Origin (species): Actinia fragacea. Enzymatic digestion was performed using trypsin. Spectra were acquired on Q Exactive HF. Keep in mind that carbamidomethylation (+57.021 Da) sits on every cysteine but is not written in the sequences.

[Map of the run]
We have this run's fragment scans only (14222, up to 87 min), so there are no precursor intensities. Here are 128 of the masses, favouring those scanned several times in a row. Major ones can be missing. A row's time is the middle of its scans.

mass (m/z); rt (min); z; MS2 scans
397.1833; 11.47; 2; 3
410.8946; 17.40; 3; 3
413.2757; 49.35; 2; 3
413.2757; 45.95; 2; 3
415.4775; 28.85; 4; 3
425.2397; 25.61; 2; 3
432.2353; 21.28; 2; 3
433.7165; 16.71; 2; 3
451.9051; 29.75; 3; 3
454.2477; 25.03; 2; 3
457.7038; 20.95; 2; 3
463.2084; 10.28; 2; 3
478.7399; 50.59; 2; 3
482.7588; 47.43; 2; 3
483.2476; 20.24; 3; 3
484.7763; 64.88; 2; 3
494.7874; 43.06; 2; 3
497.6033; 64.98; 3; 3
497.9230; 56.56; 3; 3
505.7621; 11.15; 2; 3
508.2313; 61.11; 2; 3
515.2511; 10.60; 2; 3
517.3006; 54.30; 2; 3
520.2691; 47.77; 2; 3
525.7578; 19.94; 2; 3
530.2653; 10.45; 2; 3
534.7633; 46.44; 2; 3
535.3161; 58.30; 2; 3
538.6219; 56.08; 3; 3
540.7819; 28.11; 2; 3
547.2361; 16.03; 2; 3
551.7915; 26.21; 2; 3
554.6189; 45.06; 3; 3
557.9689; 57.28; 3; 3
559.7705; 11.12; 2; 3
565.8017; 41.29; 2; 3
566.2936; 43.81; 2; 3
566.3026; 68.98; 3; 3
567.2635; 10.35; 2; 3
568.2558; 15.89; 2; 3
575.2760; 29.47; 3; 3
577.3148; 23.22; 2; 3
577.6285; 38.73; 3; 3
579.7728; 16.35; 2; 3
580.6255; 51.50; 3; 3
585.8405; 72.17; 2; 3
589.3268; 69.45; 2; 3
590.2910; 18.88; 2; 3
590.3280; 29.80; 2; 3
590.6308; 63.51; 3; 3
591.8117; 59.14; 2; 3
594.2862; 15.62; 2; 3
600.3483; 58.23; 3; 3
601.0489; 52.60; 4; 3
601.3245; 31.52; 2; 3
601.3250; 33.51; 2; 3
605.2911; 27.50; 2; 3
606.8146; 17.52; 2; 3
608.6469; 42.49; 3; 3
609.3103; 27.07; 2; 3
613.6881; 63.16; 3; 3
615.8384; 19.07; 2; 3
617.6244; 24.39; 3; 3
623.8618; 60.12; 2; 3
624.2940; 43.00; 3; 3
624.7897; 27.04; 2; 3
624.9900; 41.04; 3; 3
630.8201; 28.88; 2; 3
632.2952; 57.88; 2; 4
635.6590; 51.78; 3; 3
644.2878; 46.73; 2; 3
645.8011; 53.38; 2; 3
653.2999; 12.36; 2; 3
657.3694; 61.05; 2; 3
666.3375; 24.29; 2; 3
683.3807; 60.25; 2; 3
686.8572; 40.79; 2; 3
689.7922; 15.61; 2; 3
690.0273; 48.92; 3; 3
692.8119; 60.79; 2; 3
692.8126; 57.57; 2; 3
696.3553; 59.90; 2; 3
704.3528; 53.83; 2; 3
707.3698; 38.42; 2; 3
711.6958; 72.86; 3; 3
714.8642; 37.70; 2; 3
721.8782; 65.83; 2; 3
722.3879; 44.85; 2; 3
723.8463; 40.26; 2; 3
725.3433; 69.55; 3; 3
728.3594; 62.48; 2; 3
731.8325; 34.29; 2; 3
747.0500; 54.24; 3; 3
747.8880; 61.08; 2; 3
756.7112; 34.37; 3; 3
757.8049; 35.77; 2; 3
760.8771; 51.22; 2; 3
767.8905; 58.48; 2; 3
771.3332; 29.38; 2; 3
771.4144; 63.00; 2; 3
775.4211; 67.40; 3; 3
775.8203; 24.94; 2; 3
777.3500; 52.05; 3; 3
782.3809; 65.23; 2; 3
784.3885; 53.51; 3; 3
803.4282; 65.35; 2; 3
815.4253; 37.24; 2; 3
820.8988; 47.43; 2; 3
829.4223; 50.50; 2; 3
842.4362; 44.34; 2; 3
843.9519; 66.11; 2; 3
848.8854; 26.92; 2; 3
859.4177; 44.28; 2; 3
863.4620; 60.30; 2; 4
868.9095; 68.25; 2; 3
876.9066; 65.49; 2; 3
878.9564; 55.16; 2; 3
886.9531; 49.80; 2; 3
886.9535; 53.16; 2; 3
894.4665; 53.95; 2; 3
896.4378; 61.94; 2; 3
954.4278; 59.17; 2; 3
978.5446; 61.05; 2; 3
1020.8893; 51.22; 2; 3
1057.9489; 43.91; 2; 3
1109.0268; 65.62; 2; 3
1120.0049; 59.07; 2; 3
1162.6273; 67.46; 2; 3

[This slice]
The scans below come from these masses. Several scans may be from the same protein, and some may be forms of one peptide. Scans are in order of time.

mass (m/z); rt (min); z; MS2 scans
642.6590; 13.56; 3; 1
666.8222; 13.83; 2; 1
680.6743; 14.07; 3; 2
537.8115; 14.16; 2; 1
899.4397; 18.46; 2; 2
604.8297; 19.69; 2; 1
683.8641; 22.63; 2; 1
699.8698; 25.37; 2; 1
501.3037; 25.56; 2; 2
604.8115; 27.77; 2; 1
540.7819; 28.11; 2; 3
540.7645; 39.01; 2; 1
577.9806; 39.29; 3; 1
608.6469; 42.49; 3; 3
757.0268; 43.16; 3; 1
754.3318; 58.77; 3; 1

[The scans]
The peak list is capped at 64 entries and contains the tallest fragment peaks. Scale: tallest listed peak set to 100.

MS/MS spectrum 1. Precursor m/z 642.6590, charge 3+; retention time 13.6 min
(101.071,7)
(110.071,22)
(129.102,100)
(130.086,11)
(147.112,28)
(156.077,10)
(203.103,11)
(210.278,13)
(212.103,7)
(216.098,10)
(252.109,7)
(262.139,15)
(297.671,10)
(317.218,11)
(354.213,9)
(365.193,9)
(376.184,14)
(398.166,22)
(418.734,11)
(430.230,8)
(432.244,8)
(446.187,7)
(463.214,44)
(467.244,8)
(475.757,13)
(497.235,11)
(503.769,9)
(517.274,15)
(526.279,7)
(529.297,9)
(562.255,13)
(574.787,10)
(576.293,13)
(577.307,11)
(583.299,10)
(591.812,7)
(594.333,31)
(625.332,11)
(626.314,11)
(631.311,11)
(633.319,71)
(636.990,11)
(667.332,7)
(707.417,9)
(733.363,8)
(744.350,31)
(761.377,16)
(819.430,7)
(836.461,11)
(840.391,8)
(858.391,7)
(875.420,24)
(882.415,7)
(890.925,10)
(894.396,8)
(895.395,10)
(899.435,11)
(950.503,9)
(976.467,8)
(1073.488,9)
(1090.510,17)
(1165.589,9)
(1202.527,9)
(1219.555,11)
Rank 1: KTINHLENTNQGLSNDK (almost certain)
Ion assignments: 101.071 = Q immonium; 110.071 = H immonium; 129.102 = y1-H2O; 130.086 = y1-NH3; 147.112 = y1; 216.098 = int(NT); 252.109 = int(NH); 262.139 = y2; 297.671 = b5++; 354.213 = b6++; 365.193 = int(INH); 376.184 = y3; 418.734 = b7++; 446.187 = y4-NH3; 463.214 = y4; 467.244 = b8-NH3++; 475.757 = b8++; 517.274 = b9-H2O++; 526.279 = b9++; 574.787 = b10-NH3++; 576.293 = y5; 577.307 = b5-NH3; 583.299 = b10++; 594.333 = b5; 633.319 = y6; 667.332 = b12-NH3++; 707.417 = b6; 744.350 = y7-NH3; 761.377 = y7; 819.430 = b7-NH3; 836.461 = b7; 858.391 = y8-NH3; 875.420 = y8; 890.925 = y16-NH3++; 899.435 = y16++; 950.503 = b8; 976.467 = y9; 1073.488 = y10-NH3; 1090.510 = y10; 1165.589 = b10; 1202.527 = y11-NH3; 1219.555 = y11

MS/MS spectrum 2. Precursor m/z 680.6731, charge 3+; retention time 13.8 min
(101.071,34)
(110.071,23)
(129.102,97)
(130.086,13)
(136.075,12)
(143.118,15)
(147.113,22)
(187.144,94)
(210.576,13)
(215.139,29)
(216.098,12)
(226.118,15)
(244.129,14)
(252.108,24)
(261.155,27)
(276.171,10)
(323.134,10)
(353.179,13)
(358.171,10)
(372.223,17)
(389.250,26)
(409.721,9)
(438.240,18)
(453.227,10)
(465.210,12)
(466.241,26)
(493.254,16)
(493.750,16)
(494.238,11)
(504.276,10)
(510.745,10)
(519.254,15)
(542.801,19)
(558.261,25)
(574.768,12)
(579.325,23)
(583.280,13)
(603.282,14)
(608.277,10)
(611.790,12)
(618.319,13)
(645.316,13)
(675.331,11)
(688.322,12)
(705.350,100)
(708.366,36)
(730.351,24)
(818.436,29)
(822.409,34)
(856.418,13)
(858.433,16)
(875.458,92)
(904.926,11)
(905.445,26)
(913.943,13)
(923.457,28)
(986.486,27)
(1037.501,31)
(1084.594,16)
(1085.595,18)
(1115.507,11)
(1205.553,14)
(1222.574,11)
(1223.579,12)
Rank 1: TINHLENTNQGLSNDKNK (almost certain)
Ion assignments: 101.071 = Q immonium; 110.071 = H immonium; 129.102 = y1-H2O; 130.086 = y1-NH3; 147.113 = y1; 187.144 = a2; 215.139 = b2; 216.098 = int(NT); 244.129 = y2-NH3; 252.108 = int(NH); 261.155 = y2; 353.179 = y6++; 358.171 = int(NDK); 372.223 = y3-NH3; 389.250 = y3; 409.721 = y7++; 453.227 = b8-H2O++; 466.241 = b4; 493.254 = y9-H2O++; 493.750 = y9-NH3++; 494.238 = int(NHLE); 504.276 = y4; 510.745 = b9-NH3++; 519.254 = b9++; 574.768 = b10-NH3++; 579.325 = b5; 583.280 = b10++; 603.282 = b11-NH3++; 611.790 = b11++; 618.319 = y5; 688.322 = y6-NH3; 705.350 = y6; 708.366 = b6; 818.436 = y7; 822.409 = b7; 856.418 = y15++; 858.433 = y8-NH3; 875.458 = y8; 904.926 = y16-NH3++; 905.445 = b8-H2O; 923.457 = b8; 986.486 = y9-NH3; 1037.501 = b9; 1205.553 = b11-NH3; 1222.574 = b11; 1223.579 = b11 13C

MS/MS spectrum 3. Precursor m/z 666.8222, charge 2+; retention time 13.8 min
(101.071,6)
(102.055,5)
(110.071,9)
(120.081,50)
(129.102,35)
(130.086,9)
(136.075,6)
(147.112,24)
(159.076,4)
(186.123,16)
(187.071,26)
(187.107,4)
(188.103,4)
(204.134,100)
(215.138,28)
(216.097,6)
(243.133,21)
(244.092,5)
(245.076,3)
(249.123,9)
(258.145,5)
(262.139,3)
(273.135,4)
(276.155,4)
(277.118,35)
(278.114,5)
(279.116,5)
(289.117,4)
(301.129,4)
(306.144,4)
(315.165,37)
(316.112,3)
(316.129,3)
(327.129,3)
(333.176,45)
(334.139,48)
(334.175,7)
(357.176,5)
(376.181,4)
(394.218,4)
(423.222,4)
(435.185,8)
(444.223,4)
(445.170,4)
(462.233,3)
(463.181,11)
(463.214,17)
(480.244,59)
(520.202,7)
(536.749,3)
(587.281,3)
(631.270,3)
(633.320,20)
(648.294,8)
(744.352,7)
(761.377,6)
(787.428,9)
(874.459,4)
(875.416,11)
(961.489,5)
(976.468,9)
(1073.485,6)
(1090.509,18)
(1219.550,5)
Relative to scan 1, the neutral mass is about 593.33 Da lighter. Recurring here: that scan's y3, y4, y6, y7, y8, y9, y10 and y11. Moved by the same mass: scan 1's b7 to 243.133 (b2 here), b8 to 357.176 (b3 here).
Rank 1: LENTNQGLSNDK (almost certain)
Ion assignments: 101.071 = Q immonium; 102.055 = E immonium; 129.102 = y1-H2O; 130.086 = y1-NH3; 147.112 = y1; 215.138 = a2; 243.133 = b2; 258.145 = int(GLS); 262.139 = y2; 315.165 = int(LSN); 357.176 = b3; 376.181 = y3; 463.214 = y4; 536.749 = y10-H2O++; 633.320 = y6; 744.352 = y7-NH3; 761.377 = y7; 875.416 = y8; 976.468 = y9; 1073.485 = y10-NH3; 1090.509 = y10; 1219.550 = y11

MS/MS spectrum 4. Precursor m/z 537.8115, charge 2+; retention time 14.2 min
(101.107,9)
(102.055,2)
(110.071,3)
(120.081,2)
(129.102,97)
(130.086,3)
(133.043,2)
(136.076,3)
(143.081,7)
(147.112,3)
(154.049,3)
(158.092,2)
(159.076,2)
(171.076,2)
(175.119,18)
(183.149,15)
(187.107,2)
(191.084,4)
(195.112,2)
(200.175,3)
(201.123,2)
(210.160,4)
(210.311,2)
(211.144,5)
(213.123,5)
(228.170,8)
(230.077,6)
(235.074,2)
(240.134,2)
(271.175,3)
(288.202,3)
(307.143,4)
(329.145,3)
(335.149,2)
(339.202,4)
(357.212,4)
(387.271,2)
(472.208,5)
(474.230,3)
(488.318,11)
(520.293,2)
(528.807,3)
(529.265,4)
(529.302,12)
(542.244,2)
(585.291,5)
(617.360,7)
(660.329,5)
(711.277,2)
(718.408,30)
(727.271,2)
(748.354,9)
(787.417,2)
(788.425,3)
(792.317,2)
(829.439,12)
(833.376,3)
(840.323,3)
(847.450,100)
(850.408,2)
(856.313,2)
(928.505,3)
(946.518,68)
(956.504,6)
Rank 1: KVETETVIR (almost certain)
Ion assignments: 101.107 = a1; 102.055 = E immonium; 158.092 = y1-NH3; 175.119 = y1; 200.175 = a2; 201.123 = int(TV); 210.160 = b2-H2O; 211.144 = b2-NH3; 228.170 = b2; 271.175 = y2-NH3; 288.202 = y2; 339.202 = b3-H2O; 357.212 = b3; 387.271 = y3; 488.318 = y4; 528.807 = p-H2O++; 617.360 = y5; 718.408 = y6; 787.417 = b7; 829.439 = y7-H2O; 847.450 = y7; 928.505 = y8-H2O; 946.518 = y8

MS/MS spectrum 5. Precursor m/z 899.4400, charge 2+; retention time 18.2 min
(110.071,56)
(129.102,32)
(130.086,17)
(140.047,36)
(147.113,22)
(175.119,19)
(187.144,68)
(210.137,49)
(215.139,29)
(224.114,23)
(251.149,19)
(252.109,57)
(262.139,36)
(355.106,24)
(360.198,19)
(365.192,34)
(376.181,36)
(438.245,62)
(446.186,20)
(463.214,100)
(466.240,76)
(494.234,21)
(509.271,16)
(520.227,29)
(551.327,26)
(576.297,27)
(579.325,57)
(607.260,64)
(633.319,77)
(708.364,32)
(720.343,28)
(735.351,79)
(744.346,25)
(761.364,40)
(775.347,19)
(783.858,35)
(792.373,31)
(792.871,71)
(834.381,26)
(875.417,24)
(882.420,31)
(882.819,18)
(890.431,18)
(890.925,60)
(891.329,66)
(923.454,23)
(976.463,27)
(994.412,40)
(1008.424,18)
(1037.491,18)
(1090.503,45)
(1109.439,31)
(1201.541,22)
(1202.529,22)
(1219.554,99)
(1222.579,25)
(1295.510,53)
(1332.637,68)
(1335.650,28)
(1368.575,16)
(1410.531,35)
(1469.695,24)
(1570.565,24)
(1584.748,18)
Against scan 1, the neutral mass is about 128.09 Da lighter. Shared peaks include scan 1's y3, y4, y5, y6, y8, y9, y10 and y11. Moved by the same mass: that scan's b5 to 466.240 (b4 here), b6 to 579.325 (b5 here), b7 to 708.364 (b6 here), b10 to 1037.491 (b9 here).
Rank 1: TINHLENTNQGLSNDK (almost certain)
Ion assignments: 110.071 = H immonium; 129.102 = y1-H2O; 130.086 = y1-NH3; 147.113 = y1; 187.144 = a2; 215.139 = b2; 224.114 = int(NH-CO); 251.149 = int(HL); 252.109 = int(NH); 262.139 = y2; 365.192 = int(INH); 376.181 = y3; 438.245 = a4; 446.186 = y4-NH3; 463.214 = y4; 466.240 = b4; 494.234 = int(NHLE); 551.327 = a5; 576.297 = y5; 579.325 = b5; 633.319 = y6; 708.364 = b6; 735.351 = y13++; 744.346 = y7-NH3; 783.858 = y14-NH3++; 792.373 = y14++; 875.417 = y8; 890.431 = p-H2O++; 890.925 = p-NH3++; 923.454 = b8; 976.463 = y9; 1037.491 = b9; 1090.503 = y10; 1201.541 = y11-H2O; 1202.529 = y11-NH3; 1219.554 = y11; 1222.579 = b11; 1332.637 = y12; 1469.695 = y13

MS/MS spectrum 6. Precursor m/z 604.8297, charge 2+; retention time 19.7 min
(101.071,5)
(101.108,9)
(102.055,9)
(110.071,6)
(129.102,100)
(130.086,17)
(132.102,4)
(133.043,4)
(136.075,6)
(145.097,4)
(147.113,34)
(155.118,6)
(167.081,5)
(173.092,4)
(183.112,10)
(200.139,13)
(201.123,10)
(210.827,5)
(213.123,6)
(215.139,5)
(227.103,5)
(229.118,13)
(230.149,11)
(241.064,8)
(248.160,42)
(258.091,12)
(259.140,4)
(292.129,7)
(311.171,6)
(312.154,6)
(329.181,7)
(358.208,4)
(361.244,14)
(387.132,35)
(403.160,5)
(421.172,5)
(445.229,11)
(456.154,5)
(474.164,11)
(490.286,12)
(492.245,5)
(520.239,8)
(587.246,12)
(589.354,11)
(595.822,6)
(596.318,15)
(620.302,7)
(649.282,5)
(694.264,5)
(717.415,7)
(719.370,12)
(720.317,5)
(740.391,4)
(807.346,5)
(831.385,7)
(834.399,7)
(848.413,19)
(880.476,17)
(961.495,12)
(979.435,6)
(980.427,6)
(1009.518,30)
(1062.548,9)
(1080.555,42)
Rank 1: KAEYQVEITK (almost certain)
Ion assignments: 101.071 = Q immonium; 101.108 = a1; 102.055 = E immonium; 129.102 = y1-H2O; 130.086 = y1-NH3; 136.075 = Y immonium; 147.113 = y1; 183.112 = b2-NH3; 200.139 = b2; 201.123 = int(VE-CO); 215.139 = int(IT); 229.118 = int(VE); 230.149 = y2-H2O; 248.160 = y2; 292.129 = int(YQ); 311.171 = b3-H2O; 312.154 = b3-NH3; 329.181 = b3; 361.244 = y3; 403.160 = int(EYQ-H2O); 421.172 = int(EYQ); 490.286 = y4; 492.245 = b4; 520.239 = int(EYQV); 589.354 = y5; 595.822 = p-H2O++; 596.318 = p-NH3++; 620.302 = b5; 717.415 = y6; 719.370 = b6; 831.385 = b7-NH3; 848.413 = b7; 880.476 = y7; 961.495 = b8; 1009.518 = y8; 1062.548 = b9; 1080.555 = y9

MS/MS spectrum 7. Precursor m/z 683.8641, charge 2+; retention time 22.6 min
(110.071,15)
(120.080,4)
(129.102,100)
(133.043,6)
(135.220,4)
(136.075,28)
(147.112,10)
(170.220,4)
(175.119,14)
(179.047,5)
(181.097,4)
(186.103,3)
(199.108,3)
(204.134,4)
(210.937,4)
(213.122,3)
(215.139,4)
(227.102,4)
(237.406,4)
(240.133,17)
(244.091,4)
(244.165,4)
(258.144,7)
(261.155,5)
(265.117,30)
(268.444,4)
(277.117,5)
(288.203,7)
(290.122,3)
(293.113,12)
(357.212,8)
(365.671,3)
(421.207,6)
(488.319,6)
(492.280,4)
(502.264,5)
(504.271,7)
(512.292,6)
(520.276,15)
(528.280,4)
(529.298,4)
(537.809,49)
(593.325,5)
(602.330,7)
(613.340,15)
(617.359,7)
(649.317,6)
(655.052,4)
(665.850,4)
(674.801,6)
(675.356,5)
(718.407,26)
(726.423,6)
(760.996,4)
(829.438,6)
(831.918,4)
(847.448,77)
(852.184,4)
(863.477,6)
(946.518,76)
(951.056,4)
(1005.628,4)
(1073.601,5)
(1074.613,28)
Compared with scan 4, the neutral mass is about 292.11 Da heavier. Recurring here: scan 4's y1, y2, y4, y5, y6, y7 and y8. Moved by the same mass: that scan's b2 to 520.276 (b4 here), b3 to 649.317 (b5 here).
Rank 1: YEKVETETVIR (almost certain)
Ion assignments: 136.075 = Y immonium; 175.119 = y1; 240.133 = int(EK-H2O); 258.144 = int(EK); 265.117 = a2; 288.203 = y2; 293.113 = b2; 357.212 = int(EKV); 421.207 = b3; 488.319 = y4; 492.280 = a4; 502.264 = b4-H2O; 520.276 = b4; 529.298 = y9-NH3++; 537.809 = y9++; 593.325 = y10-H2O++; 602.330 = y10++; 617.359 = y5; 649.317 = b5; 675.356 = p-NH3++; 718.407 = y6; 829.438 = y7-H2O; 847.448 = y7; 946.518 = y8; 1074.613 = y9

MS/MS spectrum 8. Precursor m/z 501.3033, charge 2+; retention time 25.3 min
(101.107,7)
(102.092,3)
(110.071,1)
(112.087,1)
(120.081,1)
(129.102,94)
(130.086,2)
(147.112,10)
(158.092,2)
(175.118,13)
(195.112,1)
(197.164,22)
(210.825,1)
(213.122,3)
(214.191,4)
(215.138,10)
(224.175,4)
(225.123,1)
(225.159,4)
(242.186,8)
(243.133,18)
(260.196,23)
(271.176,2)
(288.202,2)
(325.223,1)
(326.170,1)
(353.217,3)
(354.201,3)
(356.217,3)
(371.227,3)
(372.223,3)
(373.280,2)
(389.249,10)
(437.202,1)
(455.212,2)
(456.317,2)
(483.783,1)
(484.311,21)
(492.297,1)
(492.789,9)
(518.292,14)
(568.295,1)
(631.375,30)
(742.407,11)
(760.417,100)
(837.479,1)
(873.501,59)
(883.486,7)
Rank 1: KIEIETLR (almost certain)
Ion assignments: 101.107 = a1; 112.087 = R-NH3 immonium; 158.092 = y1-NH3; 175.118 = y1; 214.191 = a2; 215.138 = int(TL); 224.175 = b2-H2O; 225.123 = int(IE-H2O); 225.159 = b2-NH3; 242.186 = b2; 243.133 = int(IE); 271.176 = y2-NH3; 288.202 = y2; 353.217 = b3-H2O; 354.201 = b3-NH3; 356.217 = int(IEI); 371.227 = b3; 372.223 = y3-NH3; 389.249 = y3; 456.317 = a4; 484.311 = b4; 492.297 = p-H2O++; 492.789 = p-NH3++; 518.292 = y4; 631.375 = y5; 742.407 = y6-H2O; 760.417 = y6; 873.501 = y7

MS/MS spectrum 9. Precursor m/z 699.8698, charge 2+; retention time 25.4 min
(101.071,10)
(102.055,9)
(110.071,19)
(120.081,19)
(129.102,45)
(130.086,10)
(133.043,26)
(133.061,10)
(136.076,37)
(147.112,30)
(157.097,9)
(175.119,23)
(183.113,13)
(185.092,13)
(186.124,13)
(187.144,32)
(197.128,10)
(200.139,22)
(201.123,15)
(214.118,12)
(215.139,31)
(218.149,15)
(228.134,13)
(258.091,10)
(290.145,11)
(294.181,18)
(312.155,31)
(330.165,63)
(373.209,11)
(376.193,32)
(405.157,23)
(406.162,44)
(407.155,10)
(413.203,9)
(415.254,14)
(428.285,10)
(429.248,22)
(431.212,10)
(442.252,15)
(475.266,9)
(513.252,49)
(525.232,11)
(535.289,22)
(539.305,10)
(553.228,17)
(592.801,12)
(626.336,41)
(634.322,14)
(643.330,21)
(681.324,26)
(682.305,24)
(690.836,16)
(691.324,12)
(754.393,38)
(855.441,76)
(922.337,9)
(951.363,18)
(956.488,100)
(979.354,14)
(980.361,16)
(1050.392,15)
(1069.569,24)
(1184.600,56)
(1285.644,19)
Rank 1: ITDLTTQLHNSR (almost certain)
Ion assignments: 101.071 = Q immonium; 110.071 = H immonium; 175.119 = y1; 187.144 = a2; 197.128 = b2-H2O; 215.139 = b2; 312.155 = b3-H2O; 330.165 = b3; 376.193 = y3; 431.212 = int(TDLT); 513.252 = y4; 535.289 = y9++; 592.801 = y10++; 626.336 = y5; 634.322 = y11-H2O++; 643.330 = y11++; 754.393 = y6; 855.441 = y7; 956.488 = y8; 1069.569 = y9; 1184.600 = y10; 1285.644 = y11

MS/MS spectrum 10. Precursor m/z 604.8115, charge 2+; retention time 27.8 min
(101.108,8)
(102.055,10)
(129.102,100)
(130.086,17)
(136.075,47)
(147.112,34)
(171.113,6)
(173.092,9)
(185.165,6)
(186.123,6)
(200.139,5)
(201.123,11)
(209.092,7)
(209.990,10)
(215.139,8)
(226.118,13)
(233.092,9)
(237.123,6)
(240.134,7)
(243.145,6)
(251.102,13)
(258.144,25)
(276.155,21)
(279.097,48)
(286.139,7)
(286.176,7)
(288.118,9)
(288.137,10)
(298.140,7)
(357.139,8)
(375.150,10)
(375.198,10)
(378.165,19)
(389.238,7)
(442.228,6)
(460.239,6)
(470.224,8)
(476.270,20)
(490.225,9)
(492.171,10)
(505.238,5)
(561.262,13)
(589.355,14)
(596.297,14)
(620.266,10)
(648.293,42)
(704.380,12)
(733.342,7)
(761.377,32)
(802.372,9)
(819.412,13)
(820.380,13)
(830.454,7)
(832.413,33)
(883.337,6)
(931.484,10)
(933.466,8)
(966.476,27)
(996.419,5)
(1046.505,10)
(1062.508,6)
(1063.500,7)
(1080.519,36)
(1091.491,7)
Rank 1: KNFDDISIEK (almost certain)
Ion assignments: 101.108 = a1; 102.055 = E immonium; 129.102 = y1-H2O; 130.086 = y1-NH3; 147.112 = y1; 226.118 = b2-NH3; 243.145 = b2; 258.144 = y2-H2O; 276.155 = y2; 286.176 = y5-H2O++; 389.238 = y3; 476.270 = y4; 492.171 = int(NFDD); 505.238 = b4; 589.355 = y5; 596.297 = p-NH3++; 620.266 = b5; 704.380 = y6; 802.372 = b7-H2O; 819.412 = y7; 820.380 = b7; 933.466 = b8; 966.476 = y8; 1062.508 = b9; 1063.500 = y9-NH3; 1080.519 = y9

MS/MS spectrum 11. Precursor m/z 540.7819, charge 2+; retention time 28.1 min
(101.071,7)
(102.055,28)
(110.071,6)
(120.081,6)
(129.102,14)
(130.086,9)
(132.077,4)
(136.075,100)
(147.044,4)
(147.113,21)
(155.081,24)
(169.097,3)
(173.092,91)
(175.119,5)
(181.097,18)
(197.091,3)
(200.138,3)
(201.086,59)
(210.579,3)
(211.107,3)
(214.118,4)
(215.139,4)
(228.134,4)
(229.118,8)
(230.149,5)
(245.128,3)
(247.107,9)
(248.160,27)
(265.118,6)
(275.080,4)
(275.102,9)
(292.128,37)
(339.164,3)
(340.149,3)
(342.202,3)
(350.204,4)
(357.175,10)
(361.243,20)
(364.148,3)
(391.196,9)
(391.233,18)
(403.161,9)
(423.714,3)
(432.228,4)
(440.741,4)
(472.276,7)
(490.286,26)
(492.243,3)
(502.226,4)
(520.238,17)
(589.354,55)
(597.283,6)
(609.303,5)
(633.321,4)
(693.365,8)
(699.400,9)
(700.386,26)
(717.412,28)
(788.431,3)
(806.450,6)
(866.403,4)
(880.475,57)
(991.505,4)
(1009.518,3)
Compared with scan 6, this peptide measures about 128.10 Da lighter. Recurring here: that scan's y1, y2, y3, y4, y5, y6, y7 and y8. Shifted by that mass: scan 6's b3 to 201.086 (b2 here), b4 to 364.148 (b3 here).
Rank 1: AEYQVEITK (almost certain)
Ion assignments: 101.071 = Q immonium; 102.055 = E immonium; 129.102 = y1-H2O; 130.086 = y1-NH3; 136.075 = Y immonium; 147.113 = y1; 173.092 = a2; 200.138 = int(QV-CO); 201.086 = b2; 211.107 = int(VE-H2O); 215.139 = int(IT); 228.134 = int(QV); 229.118 = int(VE); 230.149 = y2-H2O; 248.160 = y2; 292.128 = int(YQ); 339.164 = int(QVE-H2O); 342.202 = int(VEI); 350.204 = y6-H2O++; 357.175 = int(QVE); 361.243 = y3; 364.148 = b3; 391.196 = int(YQV); 432.228 = y7-NH3++; 440.741 = y7++; 472.276 = y4-H2O; 490.286 = y4; 520.238 = int(EYQV); 589.354 = y5; 699.400 = y6-H2O; 700.386 = y6-NH3; 717.412 = y6; 880.475 = y7; 991.505 = y8-H2O; 1009.518 = y8

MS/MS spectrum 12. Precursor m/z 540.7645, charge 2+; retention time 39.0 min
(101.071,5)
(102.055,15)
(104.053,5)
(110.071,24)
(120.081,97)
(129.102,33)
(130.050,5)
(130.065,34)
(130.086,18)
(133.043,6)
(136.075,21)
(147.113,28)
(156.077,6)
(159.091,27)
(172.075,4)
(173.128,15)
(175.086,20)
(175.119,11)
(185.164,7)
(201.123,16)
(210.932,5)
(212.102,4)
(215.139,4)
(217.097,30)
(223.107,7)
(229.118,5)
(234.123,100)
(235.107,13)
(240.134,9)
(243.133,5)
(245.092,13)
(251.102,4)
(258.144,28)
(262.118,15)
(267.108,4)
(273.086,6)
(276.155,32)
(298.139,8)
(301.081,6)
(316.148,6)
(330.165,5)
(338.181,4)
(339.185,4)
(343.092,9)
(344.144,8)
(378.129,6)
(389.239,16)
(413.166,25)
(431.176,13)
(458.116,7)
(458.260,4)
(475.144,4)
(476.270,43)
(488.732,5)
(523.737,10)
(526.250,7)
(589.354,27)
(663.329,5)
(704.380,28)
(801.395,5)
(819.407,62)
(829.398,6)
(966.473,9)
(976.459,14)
Compared with scan 10, the neutral mass is about 128.09 Da lighter. The peaks in common include scan 10's y1, y2, y3, y4, y5, y6, y7 and y8.
Rank 1: NFDDISIEK (almost certain)
Ion assignments: 102.055 = E immonium; 120.081 = F immonium; 129.102 = y1-H2O; 130.086 = y1-NH3; 147.113 = y1; 173.128 = int(IS-CO); 201.123 = int(IS); 215.139 = int(IE-CO); 229.118 = int(DI); 234.123 = a2; 243.133 = int(IE); 245.092 = b2-NH3; 258.144 = y2-H2O; 262.118 = b2; 276.155 = y2; 298.139 = int(DIS-H2O); 316.148 = int(DIS); 330.165 = int(SIE); 344.144 = int(DDI); 378.129 = int(FDD); 389.239 = y3; 431.176 = int(DDIS); 458.260 = y4-H2O; 475.144 = b4-NH3; 476.270 = y4; 589.354 = y5; 704.380 = y6; 801.395 = y7-H2O; 819.407 = y7; 966.473 = y8

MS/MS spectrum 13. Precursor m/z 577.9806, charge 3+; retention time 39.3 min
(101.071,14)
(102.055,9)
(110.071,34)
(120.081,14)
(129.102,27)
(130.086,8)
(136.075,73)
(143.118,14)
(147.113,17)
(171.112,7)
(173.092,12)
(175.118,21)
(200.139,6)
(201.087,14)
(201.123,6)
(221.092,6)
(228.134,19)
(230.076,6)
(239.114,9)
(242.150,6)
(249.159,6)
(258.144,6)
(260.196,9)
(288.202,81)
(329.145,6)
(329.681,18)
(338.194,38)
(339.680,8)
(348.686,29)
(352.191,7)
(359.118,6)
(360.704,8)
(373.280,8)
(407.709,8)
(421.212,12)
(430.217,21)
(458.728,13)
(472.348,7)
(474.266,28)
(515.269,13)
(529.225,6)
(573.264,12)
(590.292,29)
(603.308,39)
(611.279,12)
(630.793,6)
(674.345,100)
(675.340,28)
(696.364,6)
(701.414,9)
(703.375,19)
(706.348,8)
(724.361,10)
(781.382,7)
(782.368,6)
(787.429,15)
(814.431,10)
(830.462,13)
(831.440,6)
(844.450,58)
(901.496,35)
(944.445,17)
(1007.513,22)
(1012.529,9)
Rank 1: FGKD[Methyl]QLQAENDVLLK (more likely than not); FGK[Methyl]DQLQAENDVLLK (less likely)
Ion assignments (top candidate): 101.071 = Q immonium; 102.055 = E immonium; 120.081 = F immonium; 129.102 = y1-H2O; 130.086 = y1-NH3; 147.113 = y1; 260.196 = y2; 352.191 = b6++; 373.280 = y3; 407.709 = b7-NH3++; 472.348 = y4; 573.264 = b5-NH3; 590.292 = b5; 630.793 = b11++; 701.414 = y6; 703.375 = b6; 830.462 = y7; 831.440 = b7; 901.496 = y8; 1012.529 = y9-NH3

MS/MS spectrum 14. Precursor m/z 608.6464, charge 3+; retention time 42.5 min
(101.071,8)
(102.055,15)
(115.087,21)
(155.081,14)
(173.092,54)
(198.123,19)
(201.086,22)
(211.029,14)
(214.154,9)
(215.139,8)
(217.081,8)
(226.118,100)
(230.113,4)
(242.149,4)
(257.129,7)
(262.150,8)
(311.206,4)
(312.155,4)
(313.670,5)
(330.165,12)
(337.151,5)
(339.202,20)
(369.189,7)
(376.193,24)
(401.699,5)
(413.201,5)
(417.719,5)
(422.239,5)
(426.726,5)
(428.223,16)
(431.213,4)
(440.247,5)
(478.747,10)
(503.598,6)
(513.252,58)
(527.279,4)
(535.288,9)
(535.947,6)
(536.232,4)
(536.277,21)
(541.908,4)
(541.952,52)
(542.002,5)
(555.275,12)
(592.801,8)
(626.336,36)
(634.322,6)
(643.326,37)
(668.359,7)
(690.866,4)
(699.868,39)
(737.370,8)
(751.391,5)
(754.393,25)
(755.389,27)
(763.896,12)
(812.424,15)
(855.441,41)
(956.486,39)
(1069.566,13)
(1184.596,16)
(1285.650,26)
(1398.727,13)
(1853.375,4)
Compared with scan 9, the neutral mass is about 425.19 Da heavier. Recurring here: that scan's y7, y8, y9, y9++, y10, y10++, y11 and y11++.
Rank 1: AEPQITDLTTQLHNSR (almost certain)
Ion assignments: 101.071 = Q immonium; 102.055 = E immonium; 173.092 = a2; 198.123 = int(PQ-CO); 201.086 = b2; 214.154 = int(QI-CO); 215.139 = int(IT); 217.081 = int(TD); 226.118 = int(PQ); 230.113 = int(TQ); 242.149 = int(QI); 257.129 = y4++; 262.150 = y2; 312.155 = int(ITD-H2O); 313.670 = y5++; 330.165 = int(ITD); 339.202 = int(PQI); 369.189 = y6-NH3++; 376.193 = y3; 428.223 = y7++; 431.213 = int(TDLT); 440.247 = int(PQIT); 478.747 = y8++; 513.252 = y4; 535.288 = y9++; 541.952 = y14+++; 555.275 = int(PQITD); 592.801 = y10++; 626.336 = y5; 634.322 = y11-H2O++; 643.326 = y11++; 668.359 = int(PQITDL); 690.866 = y12-H2O++; 699.868 = y12++; 737.370 = y6-NH3; 754.393 = y6; 755.389 = y13-NH3++; 763.896 = y13++; 812.424 = y14++; 855.441 = y7; 956.486 = y8; 1069.566 = y9; 1184.596 = y10; 1285.650 = y11; 1398.727 = y12

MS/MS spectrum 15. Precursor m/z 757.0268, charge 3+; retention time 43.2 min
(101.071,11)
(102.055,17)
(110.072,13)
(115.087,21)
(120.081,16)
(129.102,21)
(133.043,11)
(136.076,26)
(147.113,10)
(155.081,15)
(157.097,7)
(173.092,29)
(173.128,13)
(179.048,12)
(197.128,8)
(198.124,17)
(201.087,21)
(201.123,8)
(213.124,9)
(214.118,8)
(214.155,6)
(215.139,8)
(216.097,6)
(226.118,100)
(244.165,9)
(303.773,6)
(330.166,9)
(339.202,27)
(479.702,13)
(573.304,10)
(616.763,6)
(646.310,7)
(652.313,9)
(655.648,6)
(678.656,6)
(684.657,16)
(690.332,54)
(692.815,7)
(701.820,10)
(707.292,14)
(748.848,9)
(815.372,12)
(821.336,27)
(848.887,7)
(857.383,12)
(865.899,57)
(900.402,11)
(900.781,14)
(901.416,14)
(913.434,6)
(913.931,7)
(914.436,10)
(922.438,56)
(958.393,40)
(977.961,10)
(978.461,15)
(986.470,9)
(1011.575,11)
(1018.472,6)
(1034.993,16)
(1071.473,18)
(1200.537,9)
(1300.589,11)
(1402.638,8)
Compared with scan 14, this peptide measures about 445.14 Da heavier. Shared peaks include that scan's b2. Moved by the same mass, divided by the ion's charge: scan 14's y2 to 707.292 (y6 here), y3 to 821.336 (y7 here), y4 to 958.393 (y8 here), y4++ to 479.702 (y8++ here), y5 to 1071.473 (y9 here).
Rank 1: AEPQITDLTTQLHNSRDENS (almost certain)
Ion assignments: 101.071 = Q immonium; 102.055 = E immonium; 110.072 = H immonium; 173.092 = a2; 201.087 = b2; 330.166 = int(ITD); 339.202 = int(PQI); 479.702 = y8++; 690.332 = y18+++; 707.292 = y6; 748.848 = y13-H2O++; 815.372 = y14++; 821.336 = y7; 857.383 = y15-NH3++; 865.899 = y15++; 913.434 = y16-H2O++; 913.931 = y16-NH3++; 914.436 = y16-NH3++ 13C; 922.438 = y16++; 958.393 = y8; 977.961 = y17-NH3++; 978.461 = y17-NH3++ 13C; 986.470 = y17++; 1034.993 = y18++; 1071.473 = y9; 1300.589 = y11

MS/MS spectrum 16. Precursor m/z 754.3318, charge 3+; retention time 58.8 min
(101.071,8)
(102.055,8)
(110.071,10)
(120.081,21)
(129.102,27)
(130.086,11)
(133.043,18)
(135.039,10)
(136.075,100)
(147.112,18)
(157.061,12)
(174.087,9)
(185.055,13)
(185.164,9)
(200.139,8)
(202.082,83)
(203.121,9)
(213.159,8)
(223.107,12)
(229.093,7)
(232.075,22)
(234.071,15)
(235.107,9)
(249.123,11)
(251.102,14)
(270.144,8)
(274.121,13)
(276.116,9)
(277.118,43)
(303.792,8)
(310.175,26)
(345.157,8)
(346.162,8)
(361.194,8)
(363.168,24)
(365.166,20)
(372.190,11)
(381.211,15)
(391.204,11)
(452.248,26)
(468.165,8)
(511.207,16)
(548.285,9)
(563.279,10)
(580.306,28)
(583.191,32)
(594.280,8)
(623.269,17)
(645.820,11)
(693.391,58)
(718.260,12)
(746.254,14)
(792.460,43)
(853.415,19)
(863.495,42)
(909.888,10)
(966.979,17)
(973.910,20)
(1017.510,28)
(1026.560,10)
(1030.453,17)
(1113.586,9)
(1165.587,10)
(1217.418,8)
Rank 1: SNIEDYDDSSSYAVLQAAYK plus a sodium ion in place of a proton (+21.982 Da), site not determined (highly likely)
Ion assignments: 101.071 = Q immonium; 102.055 = E immonium; 129.102 = y1-H2O; 130.086 = y1-NH3; 136.075 = Y immonium; 147.112 = y1; 174.087 = a2; 185.055 = b2-NH3; 185.164 = int(VL-CO); 202.082 = b2; 213.159 = int(VL); 223.107 = int(SY-CO); 235.107 = int(YA); 251.102 = int(SY); 310.175 = y2; 381.211 = y3; 452.248 = y4; 563.279 = y5-NH3; 580.306 = y5; 693.391 = y6; 792.460 = y7; 863.495 = y8; 973.910 = y17++; 1026.560 = y9; 1030.453 = y18++; 1113.586 = y10; 1217.418 = b11-H2O

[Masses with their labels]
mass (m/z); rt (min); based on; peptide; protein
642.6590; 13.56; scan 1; KTINHLENTNQGLSNDK; Major antigen-like (A0A6P8ILG1)
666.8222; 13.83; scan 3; LENTNQGLSNDK; Major antigen-like (A0A6P8ILG1)
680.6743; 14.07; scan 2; TINHLENTNQGLSNDKNK; Major antigen-like (A0A6P8ILG1)
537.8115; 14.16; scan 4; KVETETVIR; Major antigen-like (A0A6P8ILG1)
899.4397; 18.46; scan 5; TINHLENTNQGLSNDK; Major antigen-like (A0A6P8ILG1)
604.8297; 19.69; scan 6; KAEYQVEITK; Major antigen-like (A0A6P8ILG1)
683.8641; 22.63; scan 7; YEKVETETVIR; Major antigen-like (A0A6P8ILG1)
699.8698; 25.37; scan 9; ITDLTTQLHNSR; Major antigen-like (A0A6P8ILG1)
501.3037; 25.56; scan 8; KIEIETLR; Major antigen-like (A0A6P8ILG1)
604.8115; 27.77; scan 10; KNFDDISIEK; Major antigen-like (A0A6P8ILG1)
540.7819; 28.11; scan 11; AEYQVEITK; Major antigen-like (A0A6P8ILG1)
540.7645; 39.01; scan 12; NFDDISIEK; Major antigen-like (A0A6P8ILG1)
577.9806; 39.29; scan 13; FGKD[Methyl]QLQAENDVLLK (site uncertain); Major antigen-like (A0A6P8ILG1)
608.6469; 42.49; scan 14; AEPQITDLTTQLHNSR; Major antigen-like (A0A6P8ILG1)
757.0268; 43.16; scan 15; AEPQITDLTTQLHNSRDENS; Major antigen-like (A0A6P8ILG1)
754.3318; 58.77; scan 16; SNIEDYDDSSSYAVLQAAYK with a sodium ion in place of a proton (+21.982 Da) (unlocalised); Major antigen-like (A0A6P8ILG1)

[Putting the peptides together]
- Scans 1, 2, 3, 4, 5, 6, 7, 8, 9, 10, 11, 12, 13, 14, 15 and 16: 16 peptides of Major antigen-like (LOC116302485, A0A6P8ILG1, Actinia tenebrosa). These scans cover residues 2342-2361, 2364-2371, 2381-2391, 2438-2447, 2459-2477, 2501-2515, 2530-2549 and 2653-2662 of its 2835 residues.